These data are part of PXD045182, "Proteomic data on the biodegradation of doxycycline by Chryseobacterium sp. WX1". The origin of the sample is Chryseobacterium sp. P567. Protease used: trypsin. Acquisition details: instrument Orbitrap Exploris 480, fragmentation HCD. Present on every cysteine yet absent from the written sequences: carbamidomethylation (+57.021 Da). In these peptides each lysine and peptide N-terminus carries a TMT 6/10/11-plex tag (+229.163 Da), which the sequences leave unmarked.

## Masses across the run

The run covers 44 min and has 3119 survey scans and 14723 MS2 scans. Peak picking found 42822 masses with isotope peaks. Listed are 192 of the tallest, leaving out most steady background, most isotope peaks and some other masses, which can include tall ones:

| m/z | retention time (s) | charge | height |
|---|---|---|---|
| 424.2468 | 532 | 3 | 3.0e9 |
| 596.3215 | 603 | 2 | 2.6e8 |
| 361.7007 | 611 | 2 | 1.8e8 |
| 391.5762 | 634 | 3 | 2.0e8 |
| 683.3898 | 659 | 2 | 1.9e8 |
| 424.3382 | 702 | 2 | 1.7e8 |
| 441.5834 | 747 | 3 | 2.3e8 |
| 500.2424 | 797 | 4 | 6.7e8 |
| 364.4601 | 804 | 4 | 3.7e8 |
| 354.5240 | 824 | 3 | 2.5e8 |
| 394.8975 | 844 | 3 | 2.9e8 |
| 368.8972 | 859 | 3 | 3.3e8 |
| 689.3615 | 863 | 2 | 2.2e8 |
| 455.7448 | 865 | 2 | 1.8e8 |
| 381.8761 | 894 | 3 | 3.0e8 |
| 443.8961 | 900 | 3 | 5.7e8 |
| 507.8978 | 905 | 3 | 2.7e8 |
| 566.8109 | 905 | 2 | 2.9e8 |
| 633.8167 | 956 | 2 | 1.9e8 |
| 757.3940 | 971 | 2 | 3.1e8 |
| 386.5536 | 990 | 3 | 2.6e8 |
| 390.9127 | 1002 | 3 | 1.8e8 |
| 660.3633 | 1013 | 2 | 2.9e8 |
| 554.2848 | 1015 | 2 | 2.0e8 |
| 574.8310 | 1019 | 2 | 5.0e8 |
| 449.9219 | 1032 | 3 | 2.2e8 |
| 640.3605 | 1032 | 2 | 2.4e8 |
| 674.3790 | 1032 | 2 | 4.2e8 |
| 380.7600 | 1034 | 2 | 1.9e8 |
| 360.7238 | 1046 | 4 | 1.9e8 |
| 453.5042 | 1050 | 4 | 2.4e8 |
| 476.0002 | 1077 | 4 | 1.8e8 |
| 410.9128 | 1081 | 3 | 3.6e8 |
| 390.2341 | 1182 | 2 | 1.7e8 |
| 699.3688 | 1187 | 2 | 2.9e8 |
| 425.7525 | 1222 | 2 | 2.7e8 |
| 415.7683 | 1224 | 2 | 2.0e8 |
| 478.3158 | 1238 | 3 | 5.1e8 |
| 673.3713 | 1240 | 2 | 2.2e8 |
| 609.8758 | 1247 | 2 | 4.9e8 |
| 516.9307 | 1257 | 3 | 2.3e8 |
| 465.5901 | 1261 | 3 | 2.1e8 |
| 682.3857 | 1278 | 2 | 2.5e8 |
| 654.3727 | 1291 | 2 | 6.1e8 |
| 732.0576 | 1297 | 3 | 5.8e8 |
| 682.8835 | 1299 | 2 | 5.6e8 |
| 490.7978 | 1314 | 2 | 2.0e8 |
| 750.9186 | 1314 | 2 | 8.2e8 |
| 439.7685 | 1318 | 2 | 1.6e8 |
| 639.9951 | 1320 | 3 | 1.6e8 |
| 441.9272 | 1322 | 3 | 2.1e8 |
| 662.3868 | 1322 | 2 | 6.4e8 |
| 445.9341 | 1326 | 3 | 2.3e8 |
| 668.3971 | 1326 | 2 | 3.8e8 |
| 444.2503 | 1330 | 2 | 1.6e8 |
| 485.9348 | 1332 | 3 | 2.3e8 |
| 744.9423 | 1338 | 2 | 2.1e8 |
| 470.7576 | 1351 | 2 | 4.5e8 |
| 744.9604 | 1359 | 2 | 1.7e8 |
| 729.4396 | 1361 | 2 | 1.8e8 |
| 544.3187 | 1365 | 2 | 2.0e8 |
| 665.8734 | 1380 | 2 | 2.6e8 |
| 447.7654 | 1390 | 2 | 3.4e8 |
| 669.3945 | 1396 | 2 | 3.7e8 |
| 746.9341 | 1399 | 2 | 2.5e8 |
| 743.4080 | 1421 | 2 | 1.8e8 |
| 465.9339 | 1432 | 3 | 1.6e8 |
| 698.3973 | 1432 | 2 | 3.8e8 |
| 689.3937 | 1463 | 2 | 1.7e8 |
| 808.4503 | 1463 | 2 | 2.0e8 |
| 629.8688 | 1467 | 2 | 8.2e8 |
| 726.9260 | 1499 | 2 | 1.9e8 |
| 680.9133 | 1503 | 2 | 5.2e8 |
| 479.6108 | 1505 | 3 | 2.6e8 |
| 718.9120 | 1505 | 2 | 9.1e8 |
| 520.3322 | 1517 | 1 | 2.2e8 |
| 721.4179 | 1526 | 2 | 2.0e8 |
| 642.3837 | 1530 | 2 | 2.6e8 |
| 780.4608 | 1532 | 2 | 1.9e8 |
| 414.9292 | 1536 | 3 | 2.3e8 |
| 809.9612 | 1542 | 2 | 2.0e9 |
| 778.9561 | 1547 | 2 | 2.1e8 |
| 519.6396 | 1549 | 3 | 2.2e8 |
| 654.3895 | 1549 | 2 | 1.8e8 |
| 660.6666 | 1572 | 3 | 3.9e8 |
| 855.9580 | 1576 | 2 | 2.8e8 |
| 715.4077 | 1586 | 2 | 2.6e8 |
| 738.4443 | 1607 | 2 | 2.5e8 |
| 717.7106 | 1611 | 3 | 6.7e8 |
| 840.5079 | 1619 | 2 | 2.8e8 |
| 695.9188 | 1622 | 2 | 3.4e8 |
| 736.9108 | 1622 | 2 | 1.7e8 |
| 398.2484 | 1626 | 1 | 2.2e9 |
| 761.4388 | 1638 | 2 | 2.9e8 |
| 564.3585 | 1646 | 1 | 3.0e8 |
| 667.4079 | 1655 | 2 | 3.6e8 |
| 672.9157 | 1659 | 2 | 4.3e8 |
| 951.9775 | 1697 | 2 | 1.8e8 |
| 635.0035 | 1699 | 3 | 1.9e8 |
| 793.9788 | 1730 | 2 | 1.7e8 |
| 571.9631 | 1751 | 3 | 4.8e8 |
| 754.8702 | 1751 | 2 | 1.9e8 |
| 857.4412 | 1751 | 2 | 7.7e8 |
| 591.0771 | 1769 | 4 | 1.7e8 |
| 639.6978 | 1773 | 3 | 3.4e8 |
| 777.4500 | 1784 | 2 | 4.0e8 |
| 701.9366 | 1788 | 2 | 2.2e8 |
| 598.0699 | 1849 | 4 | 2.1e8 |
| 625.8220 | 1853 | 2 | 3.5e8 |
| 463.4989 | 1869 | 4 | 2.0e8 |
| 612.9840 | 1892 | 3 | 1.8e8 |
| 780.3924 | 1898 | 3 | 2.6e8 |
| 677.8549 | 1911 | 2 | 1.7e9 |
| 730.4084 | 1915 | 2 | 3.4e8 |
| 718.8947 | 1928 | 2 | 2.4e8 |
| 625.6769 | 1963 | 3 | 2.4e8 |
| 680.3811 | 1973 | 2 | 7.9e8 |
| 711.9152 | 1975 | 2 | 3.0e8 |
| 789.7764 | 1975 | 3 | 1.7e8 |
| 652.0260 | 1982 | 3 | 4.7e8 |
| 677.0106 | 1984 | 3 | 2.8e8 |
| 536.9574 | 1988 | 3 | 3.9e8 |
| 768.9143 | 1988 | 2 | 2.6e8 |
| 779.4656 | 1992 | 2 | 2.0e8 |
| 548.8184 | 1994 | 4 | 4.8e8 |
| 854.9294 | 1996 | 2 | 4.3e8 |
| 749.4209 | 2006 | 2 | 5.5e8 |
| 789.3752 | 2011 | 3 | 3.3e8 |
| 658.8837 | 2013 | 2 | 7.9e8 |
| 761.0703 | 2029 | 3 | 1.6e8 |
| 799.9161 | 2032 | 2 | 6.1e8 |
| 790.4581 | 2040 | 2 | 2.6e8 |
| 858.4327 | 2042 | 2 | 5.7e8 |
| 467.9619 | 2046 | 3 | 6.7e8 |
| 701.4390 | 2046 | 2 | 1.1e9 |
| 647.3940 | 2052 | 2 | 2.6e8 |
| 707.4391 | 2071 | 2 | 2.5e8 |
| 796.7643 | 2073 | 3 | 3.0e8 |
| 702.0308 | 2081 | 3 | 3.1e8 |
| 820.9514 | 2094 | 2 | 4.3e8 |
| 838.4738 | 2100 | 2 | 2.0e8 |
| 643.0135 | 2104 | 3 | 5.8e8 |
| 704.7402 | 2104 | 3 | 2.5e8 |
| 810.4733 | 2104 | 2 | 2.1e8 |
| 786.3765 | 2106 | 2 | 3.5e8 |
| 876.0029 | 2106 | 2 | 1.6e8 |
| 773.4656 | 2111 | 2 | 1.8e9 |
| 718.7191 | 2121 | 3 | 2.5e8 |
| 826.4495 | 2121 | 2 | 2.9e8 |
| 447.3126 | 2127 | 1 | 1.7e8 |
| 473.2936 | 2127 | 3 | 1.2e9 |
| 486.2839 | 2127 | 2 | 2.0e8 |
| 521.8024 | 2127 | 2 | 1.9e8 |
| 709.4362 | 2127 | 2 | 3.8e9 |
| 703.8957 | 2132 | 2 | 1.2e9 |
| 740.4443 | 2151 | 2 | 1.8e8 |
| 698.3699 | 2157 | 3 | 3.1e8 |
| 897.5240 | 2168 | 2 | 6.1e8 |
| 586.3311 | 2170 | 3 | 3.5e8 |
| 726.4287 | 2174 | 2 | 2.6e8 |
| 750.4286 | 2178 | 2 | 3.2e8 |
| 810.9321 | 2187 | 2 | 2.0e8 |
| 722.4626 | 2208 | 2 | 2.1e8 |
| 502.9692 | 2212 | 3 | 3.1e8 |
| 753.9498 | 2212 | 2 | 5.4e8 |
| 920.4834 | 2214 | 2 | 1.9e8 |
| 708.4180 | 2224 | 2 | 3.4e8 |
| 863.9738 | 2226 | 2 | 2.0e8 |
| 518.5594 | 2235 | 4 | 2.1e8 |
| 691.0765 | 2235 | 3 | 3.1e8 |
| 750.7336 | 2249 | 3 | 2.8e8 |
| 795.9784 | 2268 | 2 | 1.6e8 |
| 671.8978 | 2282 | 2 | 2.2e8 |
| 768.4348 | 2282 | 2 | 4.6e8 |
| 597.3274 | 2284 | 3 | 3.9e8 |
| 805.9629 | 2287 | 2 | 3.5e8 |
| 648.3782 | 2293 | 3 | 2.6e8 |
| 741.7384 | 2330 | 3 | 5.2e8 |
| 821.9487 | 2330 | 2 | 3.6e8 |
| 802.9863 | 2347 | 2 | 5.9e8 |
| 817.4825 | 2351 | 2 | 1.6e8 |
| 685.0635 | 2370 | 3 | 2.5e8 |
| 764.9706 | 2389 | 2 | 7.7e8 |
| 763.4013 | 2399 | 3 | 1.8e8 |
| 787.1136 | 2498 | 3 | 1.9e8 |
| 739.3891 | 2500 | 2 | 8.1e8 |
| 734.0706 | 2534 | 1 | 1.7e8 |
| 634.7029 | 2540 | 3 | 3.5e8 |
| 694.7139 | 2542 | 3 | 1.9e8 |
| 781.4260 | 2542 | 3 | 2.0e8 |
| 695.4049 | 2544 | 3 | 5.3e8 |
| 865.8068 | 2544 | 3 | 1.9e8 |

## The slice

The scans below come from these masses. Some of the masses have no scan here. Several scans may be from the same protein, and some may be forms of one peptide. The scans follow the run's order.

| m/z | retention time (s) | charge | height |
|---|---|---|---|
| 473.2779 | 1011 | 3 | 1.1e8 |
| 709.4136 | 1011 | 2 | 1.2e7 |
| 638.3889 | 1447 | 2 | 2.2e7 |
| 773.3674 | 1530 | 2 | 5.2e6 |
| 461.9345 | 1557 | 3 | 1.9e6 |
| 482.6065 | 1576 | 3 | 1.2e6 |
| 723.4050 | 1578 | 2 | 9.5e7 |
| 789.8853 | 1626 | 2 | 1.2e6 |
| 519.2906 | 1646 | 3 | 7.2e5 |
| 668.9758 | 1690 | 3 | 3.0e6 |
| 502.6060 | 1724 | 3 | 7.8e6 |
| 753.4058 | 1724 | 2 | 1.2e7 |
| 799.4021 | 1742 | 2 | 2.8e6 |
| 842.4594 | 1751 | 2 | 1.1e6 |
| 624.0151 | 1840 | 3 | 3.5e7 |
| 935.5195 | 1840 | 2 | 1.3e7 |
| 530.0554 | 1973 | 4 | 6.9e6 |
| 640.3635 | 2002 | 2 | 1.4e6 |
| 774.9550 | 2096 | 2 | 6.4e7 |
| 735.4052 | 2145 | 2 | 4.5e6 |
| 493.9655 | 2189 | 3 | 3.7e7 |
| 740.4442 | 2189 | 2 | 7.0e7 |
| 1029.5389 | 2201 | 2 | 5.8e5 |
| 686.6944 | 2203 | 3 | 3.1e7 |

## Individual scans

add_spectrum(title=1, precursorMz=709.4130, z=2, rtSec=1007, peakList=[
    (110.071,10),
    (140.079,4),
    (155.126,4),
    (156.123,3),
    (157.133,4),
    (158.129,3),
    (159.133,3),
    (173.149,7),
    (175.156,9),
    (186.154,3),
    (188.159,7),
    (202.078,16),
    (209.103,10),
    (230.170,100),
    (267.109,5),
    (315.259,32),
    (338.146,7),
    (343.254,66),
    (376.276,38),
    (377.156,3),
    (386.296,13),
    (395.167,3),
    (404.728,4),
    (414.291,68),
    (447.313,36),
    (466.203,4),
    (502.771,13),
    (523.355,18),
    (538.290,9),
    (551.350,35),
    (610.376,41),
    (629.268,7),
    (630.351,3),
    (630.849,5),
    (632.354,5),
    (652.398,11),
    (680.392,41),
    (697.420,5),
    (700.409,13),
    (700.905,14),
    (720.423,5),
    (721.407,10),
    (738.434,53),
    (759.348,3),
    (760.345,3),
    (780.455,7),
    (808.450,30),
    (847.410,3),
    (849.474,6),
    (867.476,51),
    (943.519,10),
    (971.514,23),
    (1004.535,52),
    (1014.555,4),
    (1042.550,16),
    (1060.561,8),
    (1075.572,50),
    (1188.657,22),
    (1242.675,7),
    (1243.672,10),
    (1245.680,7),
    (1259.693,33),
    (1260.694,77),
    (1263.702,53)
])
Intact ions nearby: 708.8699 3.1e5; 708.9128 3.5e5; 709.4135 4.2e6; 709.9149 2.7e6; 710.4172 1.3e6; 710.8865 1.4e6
Explained peaks: y1 +K (376.276) | y2 +A (447.313) | y3 +Y (610.376) | y4 +Q (738.434) | y5 +E (867.476) | y6 +H (1004.535) | y6(2+) (502.771) | y7 +A (1075.572) | y7(2+) (538.290) | b1 +L (343.254) | b2 +A (414.291) | b3 +H (551.350) | b4 +E (680.392) | b5 +Q (808.450) | b5(2+) (404.728) | b6 +Y (971.514) | b7 +A (1042.550) | y4-H2O (720.423) | y4-NH3 (721.407) | a1 (315.259) | a2 (386.296) | a3 (523.355) | a4 (652.398) | a5 (780.455) | a6 (943.519) | a7 (1014.555) | precursor-H2O(2+) (700.409) | precursor-NH3(2+) (700.905) | internal-AH (209.103) | internal-HE (267.109) | internal-AHE (338.146) | internal-HEQ-H2O (377.156) | internal-HEQ (395.167) | internal-AHEQ (466.203) | immonium H (110.071) | tag ion (230.170)
Likeliest peptide: LAHEQYAK - 99%

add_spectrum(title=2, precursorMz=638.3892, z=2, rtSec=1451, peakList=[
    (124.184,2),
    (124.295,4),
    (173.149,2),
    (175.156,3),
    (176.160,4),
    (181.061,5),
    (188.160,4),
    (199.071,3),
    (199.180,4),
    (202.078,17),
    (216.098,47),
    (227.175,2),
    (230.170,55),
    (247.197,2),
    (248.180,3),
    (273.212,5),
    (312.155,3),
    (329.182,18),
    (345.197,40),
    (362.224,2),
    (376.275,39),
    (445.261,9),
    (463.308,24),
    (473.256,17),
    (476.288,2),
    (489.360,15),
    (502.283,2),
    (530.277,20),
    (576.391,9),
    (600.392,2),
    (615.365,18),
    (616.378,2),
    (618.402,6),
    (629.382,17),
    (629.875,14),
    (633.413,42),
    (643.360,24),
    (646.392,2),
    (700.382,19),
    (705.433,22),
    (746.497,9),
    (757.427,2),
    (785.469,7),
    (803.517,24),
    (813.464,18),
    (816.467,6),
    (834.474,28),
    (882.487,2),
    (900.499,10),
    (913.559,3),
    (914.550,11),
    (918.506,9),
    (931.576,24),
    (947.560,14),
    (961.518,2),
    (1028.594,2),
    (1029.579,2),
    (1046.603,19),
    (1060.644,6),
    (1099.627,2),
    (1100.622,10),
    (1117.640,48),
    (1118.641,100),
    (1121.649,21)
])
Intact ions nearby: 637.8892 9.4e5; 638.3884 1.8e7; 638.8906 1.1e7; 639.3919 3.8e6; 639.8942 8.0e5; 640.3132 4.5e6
Explained peaks: y1 +K (376.275) | y2 +S (463.308) | y3 +L (576.391) | y4 +G (633.413) | y5 +I (746.497) | y6 +G (803.517) | y7 +Q (931.576) | b1 +D (345.197) | b2 +Q (473.256) | b3 +G (530.277) | b4 +I (643.360) | b5 +G (700.382) | b6 +L (813.464) | b7 +S (900.499) | y7-H2O (913.559) | y7-NH3 (914.550) | b7-H2O (882.487) | a2 (445.261) | a3 (502.283) | a4 (615.365) | a6 (785.469) | precursor-H2O(2+) (629.382) | precursor-NH3(2+) (629.875) | tag ion (230.170)
Likeliest peptide: DQGIGLSK - 99%

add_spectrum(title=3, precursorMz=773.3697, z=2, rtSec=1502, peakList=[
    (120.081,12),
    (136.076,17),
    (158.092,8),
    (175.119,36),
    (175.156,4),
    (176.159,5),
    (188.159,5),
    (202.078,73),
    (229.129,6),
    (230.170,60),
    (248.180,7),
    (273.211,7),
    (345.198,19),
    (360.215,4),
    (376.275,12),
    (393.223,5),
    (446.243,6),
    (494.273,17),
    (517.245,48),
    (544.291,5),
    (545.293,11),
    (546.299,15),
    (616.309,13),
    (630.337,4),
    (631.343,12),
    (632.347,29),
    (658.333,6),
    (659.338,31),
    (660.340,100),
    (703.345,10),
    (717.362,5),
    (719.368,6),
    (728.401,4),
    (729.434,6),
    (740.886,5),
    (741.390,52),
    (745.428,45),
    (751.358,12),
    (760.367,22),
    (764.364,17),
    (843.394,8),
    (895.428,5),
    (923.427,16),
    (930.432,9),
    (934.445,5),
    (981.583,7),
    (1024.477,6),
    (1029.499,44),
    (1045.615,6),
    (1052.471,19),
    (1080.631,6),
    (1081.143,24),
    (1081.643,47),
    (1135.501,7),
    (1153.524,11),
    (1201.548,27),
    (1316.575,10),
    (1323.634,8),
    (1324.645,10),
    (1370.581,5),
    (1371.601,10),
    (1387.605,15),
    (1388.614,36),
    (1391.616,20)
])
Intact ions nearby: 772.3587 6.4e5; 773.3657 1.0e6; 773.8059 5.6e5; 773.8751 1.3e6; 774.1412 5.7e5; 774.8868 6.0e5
Explained peaks: y1 +R (175.119) | y3 +FA (393.223) | y4 +T (494.273) | y7 +GYE (843.394) | y8 +S (930.432) | y9 +V (1029.499) | y11 +GD (1201.548) | b1 +N(deam) (345.198) | b3 +GD (517.245) | b4 +V (616.309) | b5 +S (703.345) | b6 +G (760.367) | b7 +Y (923.427) | b8 +E (1052.471) | b9 +T (1153.524) | y1-NH3 (158.092) | y2-NH3 (229.129) | b9-H2O (1135.501) | a8 (1024.477) | precursor-H2O(2+) (764.364) | immonium F (120.081) | immonium Y (136.076) | tag ion (230.170)
Likeliest peptide: N(deam)GDVSGYETFAR - 99%

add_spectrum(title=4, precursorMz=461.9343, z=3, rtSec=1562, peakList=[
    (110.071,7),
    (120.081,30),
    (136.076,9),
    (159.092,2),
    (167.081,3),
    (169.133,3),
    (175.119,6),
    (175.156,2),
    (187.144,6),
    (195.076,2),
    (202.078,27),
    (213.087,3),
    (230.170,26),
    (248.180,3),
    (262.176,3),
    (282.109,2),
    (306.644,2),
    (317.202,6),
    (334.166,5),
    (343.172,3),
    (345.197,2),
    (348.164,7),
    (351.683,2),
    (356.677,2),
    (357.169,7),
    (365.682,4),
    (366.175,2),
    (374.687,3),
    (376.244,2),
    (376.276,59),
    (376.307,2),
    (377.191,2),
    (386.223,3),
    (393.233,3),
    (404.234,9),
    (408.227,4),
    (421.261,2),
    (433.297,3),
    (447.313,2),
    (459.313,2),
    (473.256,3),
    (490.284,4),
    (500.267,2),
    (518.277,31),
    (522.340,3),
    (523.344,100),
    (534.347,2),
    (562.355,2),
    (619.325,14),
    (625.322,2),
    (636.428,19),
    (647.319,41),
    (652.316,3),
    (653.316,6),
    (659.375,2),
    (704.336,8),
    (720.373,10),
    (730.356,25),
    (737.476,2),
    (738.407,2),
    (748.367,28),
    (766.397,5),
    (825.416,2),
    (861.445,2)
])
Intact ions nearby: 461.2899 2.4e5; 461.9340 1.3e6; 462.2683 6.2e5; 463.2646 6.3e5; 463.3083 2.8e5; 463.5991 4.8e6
Explained peaks: y1 +K (376.276) | y2 +F (523.344) | y2(2+) (262.176) | y3 +I (636.428) | y4 +T (737.476) | b1 +S (317.202) | b2 +S (404.234) | b3 +N (518.277) | b4 +E (647.319) | b5 +T (748.367) | b6 +I (861.445) | b2-H2O (386.223) | b3-H2O (500.267) | b5-H2O (730.356) | a3 (490.284) | a4 (619.325) | a5 (720.373) | immonium F (120.081) | tag ion (230.170)
Likeliest peptide: SSNETIFK - 99%

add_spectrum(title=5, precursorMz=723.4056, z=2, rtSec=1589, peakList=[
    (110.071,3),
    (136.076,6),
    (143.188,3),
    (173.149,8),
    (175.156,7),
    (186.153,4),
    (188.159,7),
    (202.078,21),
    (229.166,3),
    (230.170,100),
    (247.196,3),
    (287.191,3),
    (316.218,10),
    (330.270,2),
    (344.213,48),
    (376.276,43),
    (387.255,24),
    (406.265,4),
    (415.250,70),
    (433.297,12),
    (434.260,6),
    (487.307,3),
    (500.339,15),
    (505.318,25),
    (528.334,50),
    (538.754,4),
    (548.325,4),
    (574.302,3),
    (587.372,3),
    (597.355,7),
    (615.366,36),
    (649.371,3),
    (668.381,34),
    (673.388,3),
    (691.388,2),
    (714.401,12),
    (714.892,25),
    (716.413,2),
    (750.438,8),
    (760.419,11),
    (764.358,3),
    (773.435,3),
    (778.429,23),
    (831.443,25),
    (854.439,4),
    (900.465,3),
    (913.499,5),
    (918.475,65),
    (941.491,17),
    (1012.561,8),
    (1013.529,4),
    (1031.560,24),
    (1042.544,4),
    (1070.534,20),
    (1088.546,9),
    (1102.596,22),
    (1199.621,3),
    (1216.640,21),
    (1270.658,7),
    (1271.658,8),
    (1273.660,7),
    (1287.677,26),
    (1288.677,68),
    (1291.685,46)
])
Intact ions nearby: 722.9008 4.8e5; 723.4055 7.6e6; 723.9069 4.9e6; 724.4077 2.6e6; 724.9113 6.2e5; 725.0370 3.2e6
Explained peaks: y1 +K (376.276) | y2 +E (505.318) | y3 +Y (668.381) | y4 +Y (831.443) | y5 +S (918.475) | y6 +I (1031.560) | y7 +A (1102.596) | b1 +N (344.213) | b2 +A (415.250) | b3 +I (528.334) | b4 +S (615.366) | b5 +Y (778.429) | b6 +Y (941.491) | b7 +E (1070.534) | y2-H2O (487.307) | y5-H2O (900.465) | b4-H2O (597.355) | b5-H2O (760.419) | a1 (316.218) | a2 (387.255) | a3 (500.339) | a4 (587.372) | a5 (750.438) | a6 (913.499) | a7 (1042.544) | precursor-H2O(2+) (714.401) | precursor-NH3(2+) (714.892) | immonium Y (136.076) | tag ion (230.170)
Likeliest peptide: NAISYYEK - 95%

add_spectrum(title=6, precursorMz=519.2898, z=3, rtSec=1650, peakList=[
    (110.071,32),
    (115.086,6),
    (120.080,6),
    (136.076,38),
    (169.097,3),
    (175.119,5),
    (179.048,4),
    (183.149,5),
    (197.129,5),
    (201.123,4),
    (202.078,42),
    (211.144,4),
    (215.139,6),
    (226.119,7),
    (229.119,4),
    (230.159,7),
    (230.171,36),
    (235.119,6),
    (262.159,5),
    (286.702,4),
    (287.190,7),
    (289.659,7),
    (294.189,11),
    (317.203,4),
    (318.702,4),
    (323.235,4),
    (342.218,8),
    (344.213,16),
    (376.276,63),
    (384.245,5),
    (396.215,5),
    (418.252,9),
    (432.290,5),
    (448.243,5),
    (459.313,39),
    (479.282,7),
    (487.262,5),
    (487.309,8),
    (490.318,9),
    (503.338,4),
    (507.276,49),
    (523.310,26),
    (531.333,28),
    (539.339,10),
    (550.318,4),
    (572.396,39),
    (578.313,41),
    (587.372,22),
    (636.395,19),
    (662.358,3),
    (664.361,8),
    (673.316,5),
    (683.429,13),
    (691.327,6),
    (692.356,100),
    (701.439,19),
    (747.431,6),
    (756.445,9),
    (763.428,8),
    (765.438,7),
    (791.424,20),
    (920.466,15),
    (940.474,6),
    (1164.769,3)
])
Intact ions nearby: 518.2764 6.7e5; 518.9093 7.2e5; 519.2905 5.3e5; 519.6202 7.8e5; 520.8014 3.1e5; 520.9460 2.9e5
Explained peaks: y1 +K (376.276) | y2 +M(ox) (523.310) | y2(2+) (262.159) | y3 +L (636.395) | y3(2+) (318.702) | y4 +E (765.438) | b1 +N (344.213) | b2 +Y (507.276) | b3 +A (578.313) | b4 +N (692.356) | b5 +V (791.424) | b6 +E (920.466) | y2-CH4SO (459.313) | y2-CH4SO(2+) (230.159) | y3-CH4SO (572.396) | y3-CH4SO(2+) (286.702) | y4-CH4SO (701.439) | y4-H2O (747.431) | a2 (479.282) | a3 (550.318) | a4 (664.361) | a5 (763.428) | internal-VE-CO (201.123) | internal-VE (229.119) | immonium Y (136.076) | tag ion (230.171)
Likeliest peptide: NYANVELM(ox)K - 99%

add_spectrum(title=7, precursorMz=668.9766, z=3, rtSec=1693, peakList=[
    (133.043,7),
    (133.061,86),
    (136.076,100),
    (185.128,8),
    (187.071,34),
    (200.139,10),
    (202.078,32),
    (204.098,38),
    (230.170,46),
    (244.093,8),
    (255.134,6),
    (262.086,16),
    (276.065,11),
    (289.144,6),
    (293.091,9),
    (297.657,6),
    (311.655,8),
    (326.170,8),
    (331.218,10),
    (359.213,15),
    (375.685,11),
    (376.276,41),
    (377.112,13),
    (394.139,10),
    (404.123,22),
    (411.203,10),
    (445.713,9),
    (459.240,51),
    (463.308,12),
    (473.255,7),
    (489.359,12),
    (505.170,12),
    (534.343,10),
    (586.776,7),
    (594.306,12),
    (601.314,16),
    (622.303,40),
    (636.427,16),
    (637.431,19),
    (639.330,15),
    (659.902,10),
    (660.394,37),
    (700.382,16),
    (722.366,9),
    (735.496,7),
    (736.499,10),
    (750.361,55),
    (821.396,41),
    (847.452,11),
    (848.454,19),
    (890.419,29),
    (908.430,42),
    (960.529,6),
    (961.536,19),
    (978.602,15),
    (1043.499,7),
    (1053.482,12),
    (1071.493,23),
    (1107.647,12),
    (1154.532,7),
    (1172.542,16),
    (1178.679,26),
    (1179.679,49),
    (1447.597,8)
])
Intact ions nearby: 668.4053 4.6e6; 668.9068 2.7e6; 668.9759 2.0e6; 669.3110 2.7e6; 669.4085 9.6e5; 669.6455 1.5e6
Explained peaks: y1 +N (133.061) | y2 +A (204.098) | b2 +DN (459.240) | b3 +Y (622.303) | b4 +Q (750.361) | b5 +A (821.396) | b6 +S (908.430) | b7 +Y (1071.493) | b8 +T (1172.542) | b10 +CD (1447.597) | y2-NH3 (187.071) | b6-H2O (890.419) | b7-H2O (1053.482) | b8-H2O (1154.532) | a3 (594.306) | a4 (722.366) | a7 (1043.499) | internal-IA (185.128) | internal-DQ (244.093) | internal-TC (262.086) | internal-CD (276.065) | internal-TCD (377.112) | internal-CDQ (404.123) | internal-TCDQ (505.170) | immonium C(cam) (133.043) | immonium Y (136.076) | tag ion (230.170)
Likeliest peptide: DNYQASYTCDQIIAN - 99%

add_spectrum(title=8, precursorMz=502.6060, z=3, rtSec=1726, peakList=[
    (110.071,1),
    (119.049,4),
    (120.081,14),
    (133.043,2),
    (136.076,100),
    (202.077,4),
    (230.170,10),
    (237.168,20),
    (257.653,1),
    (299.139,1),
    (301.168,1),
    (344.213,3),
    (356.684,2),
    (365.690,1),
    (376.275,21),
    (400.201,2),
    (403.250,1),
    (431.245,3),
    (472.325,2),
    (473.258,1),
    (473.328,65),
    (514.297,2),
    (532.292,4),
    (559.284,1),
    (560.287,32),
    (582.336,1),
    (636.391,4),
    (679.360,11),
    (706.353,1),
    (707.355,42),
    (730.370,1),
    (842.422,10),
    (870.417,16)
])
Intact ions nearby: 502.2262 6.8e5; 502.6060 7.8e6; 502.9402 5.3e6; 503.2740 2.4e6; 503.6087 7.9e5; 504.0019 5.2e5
Explained peaks: y1 +K (376.275) | y2 +P (473.328) | y2(2+) (237.168) | y3 +Y (636.391) | b1 +N (344.213) | b2 +S (431.245) | b3 +E (560.287) | b4 +F (707.355) | b5 +Y (870.417) | a2 (403.250) | a3 (532.292) | a4 (679.360) | a5 (842.422) | immonium F (120.081) | immonium Y (136.076) | tag ion (230.170)
Likeliest peptide: NSEFYYPK - 99%

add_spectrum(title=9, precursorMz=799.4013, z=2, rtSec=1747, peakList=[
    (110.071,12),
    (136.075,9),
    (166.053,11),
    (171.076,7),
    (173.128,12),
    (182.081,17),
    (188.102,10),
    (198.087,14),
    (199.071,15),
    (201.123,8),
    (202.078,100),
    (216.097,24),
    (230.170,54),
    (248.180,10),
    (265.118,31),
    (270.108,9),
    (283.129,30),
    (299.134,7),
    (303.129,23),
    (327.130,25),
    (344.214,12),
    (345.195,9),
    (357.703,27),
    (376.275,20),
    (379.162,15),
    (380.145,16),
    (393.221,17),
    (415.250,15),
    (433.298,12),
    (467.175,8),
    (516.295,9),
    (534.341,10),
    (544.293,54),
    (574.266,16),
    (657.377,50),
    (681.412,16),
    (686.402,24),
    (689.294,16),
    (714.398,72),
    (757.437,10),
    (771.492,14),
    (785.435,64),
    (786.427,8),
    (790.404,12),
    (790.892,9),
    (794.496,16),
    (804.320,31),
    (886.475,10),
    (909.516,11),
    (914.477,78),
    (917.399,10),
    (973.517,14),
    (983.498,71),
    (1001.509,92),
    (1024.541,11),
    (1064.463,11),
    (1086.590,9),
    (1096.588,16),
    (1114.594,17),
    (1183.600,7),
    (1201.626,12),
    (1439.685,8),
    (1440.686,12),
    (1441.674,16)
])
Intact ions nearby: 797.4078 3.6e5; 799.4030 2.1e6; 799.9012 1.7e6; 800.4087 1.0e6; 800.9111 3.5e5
Explained peaks: y1 +K (376.275) | y2 +G (433.298) | y3 +T (534.341) | y4 +F (681.412) | y5 +I (794.496) | y6 +D (909.516) | y7 +D (1024.541) | b1 +D (345.195) | b3 +ND (574.266) | b4 +D (689.294) | b5 +D (804.320) | b6 +I (917.399) | b7 +F (1064.463) | precursor-H2O(2+) (790.404) | precursor-NH3(2+) (790.892) | tag ion (230.170)
Likeliest peptide: DNDDDIFTGK - 90%

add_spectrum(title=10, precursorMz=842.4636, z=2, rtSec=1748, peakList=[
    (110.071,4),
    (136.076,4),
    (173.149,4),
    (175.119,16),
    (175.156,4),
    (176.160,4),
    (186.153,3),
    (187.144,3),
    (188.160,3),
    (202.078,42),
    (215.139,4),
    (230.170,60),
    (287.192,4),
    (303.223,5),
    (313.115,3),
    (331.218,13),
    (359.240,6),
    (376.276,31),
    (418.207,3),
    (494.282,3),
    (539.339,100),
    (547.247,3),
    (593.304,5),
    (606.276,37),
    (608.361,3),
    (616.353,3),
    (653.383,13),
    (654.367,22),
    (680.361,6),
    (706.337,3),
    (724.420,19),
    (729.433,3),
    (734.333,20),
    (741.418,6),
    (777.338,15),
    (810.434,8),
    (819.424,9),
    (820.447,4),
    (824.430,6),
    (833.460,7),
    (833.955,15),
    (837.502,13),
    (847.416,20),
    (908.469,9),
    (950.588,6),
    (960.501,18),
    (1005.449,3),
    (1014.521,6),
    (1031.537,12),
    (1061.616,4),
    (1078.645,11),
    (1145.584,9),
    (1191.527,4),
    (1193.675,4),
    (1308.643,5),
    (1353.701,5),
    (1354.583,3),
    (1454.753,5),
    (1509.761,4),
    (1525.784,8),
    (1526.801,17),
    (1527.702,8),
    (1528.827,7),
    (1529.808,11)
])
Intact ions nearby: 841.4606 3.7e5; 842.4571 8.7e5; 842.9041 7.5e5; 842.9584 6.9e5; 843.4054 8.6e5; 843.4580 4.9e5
Explained peaks: y1 +K (376.276) | y2 +Y (539.339) | y3 +N (653.383) | y4 +A (724.420) | y5 +I (837.502) | y6 +I (950.588) | y7 +Q (1078.645) | y8 +D (1193.675) | y9 +C (1353.701) | b1 +T (331.218) | b3 +CD (606.276) | b4 +Q (734.333) | b5 +I (847.416) | b6 +I (960.501) | b7 +A (1031.537) | b8 +N (1145.584) | b9 +Y (1308.643) | y7-NH3 (1061.616) | b7-NH3 (1014.521) | a1 (303.223) | a4 (706.337) | a5 (819.424) | precursor-H2O(2+) (833.460) | precursor-NH3(2+) (833.955) | immonium Y (136.076) | tag ion (230.170)
Likeliest peptide: TCDQIIANYK - 99%

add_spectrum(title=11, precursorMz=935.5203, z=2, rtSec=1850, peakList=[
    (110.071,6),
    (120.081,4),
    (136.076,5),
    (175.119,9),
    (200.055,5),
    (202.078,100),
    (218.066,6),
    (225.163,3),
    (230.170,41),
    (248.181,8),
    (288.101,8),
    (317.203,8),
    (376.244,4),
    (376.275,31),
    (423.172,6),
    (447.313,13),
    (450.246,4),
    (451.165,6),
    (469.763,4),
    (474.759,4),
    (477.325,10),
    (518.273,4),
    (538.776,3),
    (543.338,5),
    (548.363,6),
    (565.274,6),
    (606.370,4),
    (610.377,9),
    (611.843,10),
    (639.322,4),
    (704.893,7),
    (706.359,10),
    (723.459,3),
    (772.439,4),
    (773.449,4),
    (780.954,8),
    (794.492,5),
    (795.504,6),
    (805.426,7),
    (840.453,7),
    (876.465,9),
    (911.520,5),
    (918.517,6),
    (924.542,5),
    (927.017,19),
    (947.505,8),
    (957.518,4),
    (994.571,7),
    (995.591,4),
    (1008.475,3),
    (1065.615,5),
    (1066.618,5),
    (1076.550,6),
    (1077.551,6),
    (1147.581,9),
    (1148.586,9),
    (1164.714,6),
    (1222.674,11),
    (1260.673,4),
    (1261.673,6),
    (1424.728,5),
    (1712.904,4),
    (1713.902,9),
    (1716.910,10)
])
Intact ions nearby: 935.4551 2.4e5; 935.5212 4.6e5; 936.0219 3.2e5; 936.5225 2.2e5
Explained peaks: y1 +K (376.275) | y2 +A (447.313) | y3 +Y (610.377) | y4 +L (723.459) | y5 +A (794.492) | y7 +AE (994.571) | y8 +A (1065.615) | b1 +S (317.203) | b3 +SN (518.273) | b5 +TS (706.359) | b6 +V (805.426) | b7 +A (876.465) | b8 +A (947.505) | b9 +E (1076.550) | b10 +A (1147.581) | b11 +L (1260.673) | a2 (376.244) | precursor-NH3(2+) (927.017) | immonium Y (136.076) | tag ion (230.170) | y8 isotope (1066.618) | b9 isotope (1077.551) | b10 isotope (1148.586) | b11 isotope (1261.673)
Likeliest peptide: SSNTSVAAEALYAK - 99%

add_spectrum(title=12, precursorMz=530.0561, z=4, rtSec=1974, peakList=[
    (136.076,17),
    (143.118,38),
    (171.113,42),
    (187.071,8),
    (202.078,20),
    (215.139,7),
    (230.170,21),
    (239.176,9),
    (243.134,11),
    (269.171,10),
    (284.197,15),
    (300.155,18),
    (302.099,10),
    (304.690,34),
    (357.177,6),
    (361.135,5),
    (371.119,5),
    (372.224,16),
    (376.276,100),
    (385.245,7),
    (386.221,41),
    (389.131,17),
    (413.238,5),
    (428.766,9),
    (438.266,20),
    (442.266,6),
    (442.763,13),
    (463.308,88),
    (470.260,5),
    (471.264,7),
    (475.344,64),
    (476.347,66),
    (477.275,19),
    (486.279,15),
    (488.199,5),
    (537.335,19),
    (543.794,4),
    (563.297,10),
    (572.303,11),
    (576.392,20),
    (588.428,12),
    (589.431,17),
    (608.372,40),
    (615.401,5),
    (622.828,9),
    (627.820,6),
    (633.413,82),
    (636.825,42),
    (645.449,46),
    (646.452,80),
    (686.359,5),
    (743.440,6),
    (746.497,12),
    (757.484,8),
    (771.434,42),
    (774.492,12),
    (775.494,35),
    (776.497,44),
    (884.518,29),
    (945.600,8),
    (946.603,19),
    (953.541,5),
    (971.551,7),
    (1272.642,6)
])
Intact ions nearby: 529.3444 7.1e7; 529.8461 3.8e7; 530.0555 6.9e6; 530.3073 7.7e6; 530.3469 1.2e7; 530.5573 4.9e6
Explained peaks: y1 +K (376.276) | y2 +S (463.308) | y3 +L (576.392) | y4 +G (633.413) | y5 +I (746.497) | b2 +AH (438.266) | b3 +V (537.335) | b3(2+) (269.171) | b4 +A (608.372) | b4(2+) (304.690) | b5 +Y (771.434) | b5(2+) (386.221) | b6 +I (884.518) | b6(2+) (442.763) | b7 +S (971.551) | b7(2+) (486.279) | b8(2+) +N(deam) (543.794) | b9(2+) +G (572.303) | b10 +E (1272.642) | b10(2+) (636.825) | b11(2+) +V (686.359) | y4-H2O (615.401) | b7-H2O (953.541) | b7-H2O(2+) (477.275) | b9-H2O(2+) (563.297) | b10-H2O(2+) (627.820) | a5 (743.440) | internal-VA-CO (143.118) | internal-VA (171.113) | internal-GE (187.071) | internal-IGL (284.197) | internal-N(deam)GE (302.099) | internal-SN(deam)GE (389.131) | immonium Y (136.076) | tag ion (230.170)
Likeliest peptide: AHVAYISN(deam)GEVIGLSK - 98%

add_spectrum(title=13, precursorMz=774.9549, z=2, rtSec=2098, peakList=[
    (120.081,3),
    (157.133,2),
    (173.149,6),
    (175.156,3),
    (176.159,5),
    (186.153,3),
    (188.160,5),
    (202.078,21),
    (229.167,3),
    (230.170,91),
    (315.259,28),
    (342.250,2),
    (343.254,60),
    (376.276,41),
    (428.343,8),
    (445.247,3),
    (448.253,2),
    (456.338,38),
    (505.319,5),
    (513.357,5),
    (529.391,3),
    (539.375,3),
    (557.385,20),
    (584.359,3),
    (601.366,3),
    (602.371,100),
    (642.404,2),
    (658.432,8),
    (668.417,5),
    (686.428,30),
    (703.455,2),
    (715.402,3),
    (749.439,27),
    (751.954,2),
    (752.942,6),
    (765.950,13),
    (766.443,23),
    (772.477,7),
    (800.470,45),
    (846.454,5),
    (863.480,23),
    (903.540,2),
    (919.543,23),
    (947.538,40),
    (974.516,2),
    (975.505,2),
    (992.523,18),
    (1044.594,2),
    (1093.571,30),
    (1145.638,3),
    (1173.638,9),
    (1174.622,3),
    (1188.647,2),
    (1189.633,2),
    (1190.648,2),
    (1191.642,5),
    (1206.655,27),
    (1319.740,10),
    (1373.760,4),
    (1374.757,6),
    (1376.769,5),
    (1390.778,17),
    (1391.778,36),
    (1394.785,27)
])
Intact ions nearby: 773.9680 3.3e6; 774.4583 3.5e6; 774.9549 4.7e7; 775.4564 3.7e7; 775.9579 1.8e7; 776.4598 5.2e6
Explained peaks: y1 +K (376.276) | y2 +E (505.319) | y3 +P (602.371) | y4 +F (749.439) | y5 +N (863.480) | y6 +E (992.523) | y7 +T (1093.571) | y8 +L (1206.655) | b1 +L (343.254) | b2 +L (456.338) | b3 +T (557.385) | b4 +E (686.428) | b5 +N (800.470) | b6 +F (947.538) | b7 +P (1044.594) | b8 +E (1173.638) | y3-H2O (584.359) | y5-NH3 (846.454) | y6-H2O (974.516) | y6-NH3 (975.505) | y8-H2O (1188.647) | y8-NH3 (1189.633) | b3-H2O (539.375) | b4-H2O (668.417) | a1 (315.259) | a2 (428.343) | a3 (529.391) | a4 (658.432) | a5 (772.477) | a6 (919.543) | a8 (1145.638) | precursor-H2O(2+) (765.950) | precursor-NH3(2+) (766.443) | immonium F (120.081) | tag ion (230.170)
Likeliest peptide: LLTENFPEK - 99%

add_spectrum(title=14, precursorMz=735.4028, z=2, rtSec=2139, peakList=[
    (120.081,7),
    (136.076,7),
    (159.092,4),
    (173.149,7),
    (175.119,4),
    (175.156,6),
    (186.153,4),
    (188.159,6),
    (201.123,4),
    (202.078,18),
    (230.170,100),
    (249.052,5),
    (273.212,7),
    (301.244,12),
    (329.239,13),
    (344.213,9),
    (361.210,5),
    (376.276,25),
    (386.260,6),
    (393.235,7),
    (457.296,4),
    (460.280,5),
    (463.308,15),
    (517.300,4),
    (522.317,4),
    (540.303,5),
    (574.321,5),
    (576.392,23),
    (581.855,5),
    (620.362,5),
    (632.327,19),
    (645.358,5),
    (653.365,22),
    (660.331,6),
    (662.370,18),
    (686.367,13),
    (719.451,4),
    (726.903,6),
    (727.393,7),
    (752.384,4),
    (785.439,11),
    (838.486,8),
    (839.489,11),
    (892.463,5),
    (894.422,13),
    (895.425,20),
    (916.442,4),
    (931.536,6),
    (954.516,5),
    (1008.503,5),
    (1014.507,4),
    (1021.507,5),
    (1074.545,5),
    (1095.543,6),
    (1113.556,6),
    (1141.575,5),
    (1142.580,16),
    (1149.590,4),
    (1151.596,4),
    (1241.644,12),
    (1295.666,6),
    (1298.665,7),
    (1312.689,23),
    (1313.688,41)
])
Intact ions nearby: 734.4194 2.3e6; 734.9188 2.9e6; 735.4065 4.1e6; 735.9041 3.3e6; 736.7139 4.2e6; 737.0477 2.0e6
Explained peaks: y1 +K (376.276) | y2 +S (463.308) | y3 +L (576.392) | y5 +FD (838.486) | y8 +GMD (1141.575) | b1 +V (329.239) | b2 +G (386.260) | b3 +M (517.300) | b4 +D (632.327) | b6 +FD (894.422) | a1 (301.244) | immonium F (120.081) | tag ion (230.170)
Likeliest peptide: VGMDFDLSK - 90%

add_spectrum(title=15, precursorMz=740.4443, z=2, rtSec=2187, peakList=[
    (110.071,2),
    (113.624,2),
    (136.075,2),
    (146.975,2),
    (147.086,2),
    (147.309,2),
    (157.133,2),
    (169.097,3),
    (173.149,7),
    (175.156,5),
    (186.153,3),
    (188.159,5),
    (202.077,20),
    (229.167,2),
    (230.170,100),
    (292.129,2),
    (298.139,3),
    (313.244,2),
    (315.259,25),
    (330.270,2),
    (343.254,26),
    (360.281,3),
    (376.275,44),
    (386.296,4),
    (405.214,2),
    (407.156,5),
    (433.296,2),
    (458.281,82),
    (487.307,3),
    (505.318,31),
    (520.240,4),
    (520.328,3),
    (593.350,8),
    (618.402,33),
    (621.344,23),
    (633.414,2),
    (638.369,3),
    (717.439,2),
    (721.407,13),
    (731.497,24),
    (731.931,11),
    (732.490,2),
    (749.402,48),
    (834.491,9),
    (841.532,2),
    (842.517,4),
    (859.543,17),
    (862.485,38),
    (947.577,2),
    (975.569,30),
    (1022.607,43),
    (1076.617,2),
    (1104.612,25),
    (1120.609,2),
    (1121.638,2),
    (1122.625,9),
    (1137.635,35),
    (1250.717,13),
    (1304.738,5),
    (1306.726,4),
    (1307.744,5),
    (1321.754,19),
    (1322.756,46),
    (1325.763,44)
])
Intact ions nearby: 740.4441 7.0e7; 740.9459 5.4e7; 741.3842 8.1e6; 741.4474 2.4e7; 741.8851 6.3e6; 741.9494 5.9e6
Explained peaks: y1 +K (376.275) | y2 +E (505.318) | y3 +L (618.402) | y5 +QL (859.543) | y6 +Y (1022.607) | y7 +D (1137.635) | b1 +I (343.254) | b2 +D (458.281) | b3 +Y (621.344) | b4 +Q (749.402) | b5 +L (862.485) | b6 +L (975.569) | b7 +E (1104.612) | y2-H2O (487.307) | y5-H2O (841.532) | y5-NH3 (842.517) | y7-NH3 (1120.609) | a1 (315.259) | a3 (593.350) | a4 (721.407) | a5 (834.491) | a6 (947.577) | a7 (1076.617) | precursor-NH3(2+) (731.931) | internal-YQ (292.129) | internal-YQL (405.214) | internal-DYQ (407.156) | internal-DYQL (520.240) | immonium Y (136.075) | tag ion (230.170)
Likeliest peptide: IDYQLLEK - 95%

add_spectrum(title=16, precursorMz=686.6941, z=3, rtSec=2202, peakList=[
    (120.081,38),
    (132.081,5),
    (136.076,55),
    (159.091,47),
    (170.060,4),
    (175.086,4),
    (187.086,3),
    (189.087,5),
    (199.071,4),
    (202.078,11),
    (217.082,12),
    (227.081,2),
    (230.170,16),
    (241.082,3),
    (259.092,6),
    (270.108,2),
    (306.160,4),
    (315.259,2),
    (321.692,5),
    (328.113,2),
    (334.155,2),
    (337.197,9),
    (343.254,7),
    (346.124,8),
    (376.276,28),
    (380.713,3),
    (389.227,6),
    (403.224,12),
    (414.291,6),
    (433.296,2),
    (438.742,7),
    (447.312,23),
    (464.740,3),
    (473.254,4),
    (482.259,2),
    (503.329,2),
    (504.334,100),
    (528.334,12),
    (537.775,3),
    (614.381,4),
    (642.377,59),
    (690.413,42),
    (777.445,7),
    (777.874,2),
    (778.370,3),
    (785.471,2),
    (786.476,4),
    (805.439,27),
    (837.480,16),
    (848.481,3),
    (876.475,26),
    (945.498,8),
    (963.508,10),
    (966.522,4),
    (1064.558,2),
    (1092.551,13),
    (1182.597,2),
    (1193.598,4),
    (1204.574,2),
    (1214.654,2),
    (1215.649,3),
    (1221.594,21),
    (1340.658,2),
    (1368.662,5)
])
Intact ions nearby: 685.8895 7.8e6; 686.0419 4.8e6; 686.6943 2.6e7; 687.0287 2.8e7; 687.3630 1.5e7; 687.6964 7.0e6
Explained peaks: y1 +K (376.276) | y2 +A (447.312) | y3 +G (504.334) | y4 +W (690.413) | y5 +F (837.480) | y6 +E (966.522) | y8 +SE (1182.597) | b1 +L (343.254) | b2 +A (414.291) | b3 +N (528.334) | b4 +N (642.377) | b5 +Y (805.439) | b6 +A (876.475) | b7 +S (963.508) | b8 +E (1092.551) | b9 +E (1221.594) | b10 +F (1368.662) | y4-NH3(2+) (337.197) | b7-H2O (945.498) | b9-NH3 (1204.574) | a1 (315.259) | a4 (614.381) | a5 (777.445) | a6 (848.481) | a8 (1064.558) | a9 (1193.598) | a10 (1340.658) | internal-SE-CO (189.087) | internal-SE-H2O (199.071) | internal-SE (217.082) | internal-EE-H2O (241.082) | internal-EE (259.092) | internal-FW-CO (306.160) | internal-SEE-H2O (328.113) | internal-FW (334.155) | internal-SEE (346.124) | immonium F (120.081) | immonium Y (136.076) | immonium W (159.091) | tag ion (230.170)
Likeliest peptide: LANNYASEEFWGAK - 99%

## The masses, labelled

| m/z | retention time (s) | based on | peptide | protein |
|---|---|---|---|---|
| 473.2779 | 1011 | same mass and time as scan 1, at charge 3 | LAHEQYAK | Tetratricopeptide repeat protein (A0A411DH07) |
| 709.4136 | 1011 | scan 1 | LAHEQYAK | Tetratricopeptide repeat protein (A0A411DH07) |
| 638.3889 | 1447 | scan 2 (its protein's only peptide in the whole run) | DQGIGLSK | Nucleoid-associated protein (A0AAD1DUQ1) (rests on one peptide) |
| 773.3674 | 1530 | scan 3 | N(deam)GDVSGYETFAR | Tetratricopeptide repeat protein (A0A411DH07) |
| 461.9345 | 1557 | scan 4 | SSNETIFK | Tetratricopeptide repeat protein (A0A411DH07) |
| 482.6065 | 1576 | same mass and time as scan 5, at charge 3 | NAISYYEK | Tetratricopeptide repeat protein (A0A411DH07) |
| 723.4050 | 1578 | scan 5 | NAISYYEK | Tetratricopeptide repeat protein (A0A411DH07) |
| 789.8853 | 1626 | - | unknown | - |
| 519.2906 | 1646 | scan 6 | NYANVELM(ox)K | Tetratricopeptide repeat protein (A0A411DH07) |
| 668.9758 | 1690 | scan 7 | DNYQASYTCDQIIAN | Tetratricopeptide repeat protein (A0A411DH07) |
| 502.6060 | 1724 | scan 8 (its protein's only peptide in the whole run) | NSEFYYPK | DUF4919 domain-containing protein (A0A411DHL5) (rests on one peptide) |
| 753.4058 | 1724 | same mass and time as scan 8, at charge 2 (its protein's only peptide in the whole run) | NSEFYYPK | DUF4919 domain-containing protein (A0A411DHL5) (rests on one peptide) |
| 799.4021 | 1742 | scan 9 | DNDDDIFTGK | folE |
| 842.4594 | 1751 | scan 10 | TCDQIIANYK | Tetratricopeptide repeat protein (A0A411DH07) |
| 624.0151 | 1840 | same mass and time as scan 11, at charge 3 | SSNTSVAAEALYAK | Tetratricopeptide repeat protein (A0A411DH07) |
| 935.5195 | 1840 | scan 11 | SSNTSVAAEALYAK | Tetratricopeptide repeat protein (A0A411DH07) |
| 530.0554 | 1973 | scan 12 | AHVAYISN(deam)GEVIGLSK | folE |
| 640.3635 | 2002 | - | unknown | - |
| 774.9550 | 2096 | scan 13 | LLTENFPEK | Tetratricopeptide repeat protein (A0A411DH07) |
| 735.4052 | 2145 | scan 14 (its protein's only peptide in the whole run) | VGMDFDLSK | 3'-5' exonuclease (A0A4U8VLL5) (rests on one peptide) |
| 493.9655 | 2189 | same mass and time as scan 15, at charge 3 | IDYQLLEK | M28 family peptidase (A0A411DTE9) |
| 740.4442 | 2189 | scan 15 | IDYQLLEK | M28 family peptidase (A0A411DTE9) |
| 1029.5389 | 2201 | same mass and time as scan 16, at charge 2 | LANNYASEEFWGAK | Tetratricopeptide repeat protein (A0A411DH07) |
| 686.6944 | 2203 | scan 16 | LANNYASEEFWGAK | Tetratricopeptide repeat protein (A0A411DH07) |

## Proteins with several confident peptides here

- Scans 1, 3, 4, 5, 6, 7, 10, 11, 13 and 16: 10 peptides of Tetratricopeptide repeat protein (EU348_00025, A0A411DH07, Chryseobacterium indologenes). These scans cover residues 357-364, 495-503, 695-706, 736-743, 826-834, 893-906, 918-939 and 953-969 of its 987 residues.
- Scans 9 and 12: 2 peptides of GTP cyclohydrolase 1 (folE, A0A0N0IVD2, Chryseobacterium indologenes). These scans cover residues 6-15 and 118-133 of its 222 residues.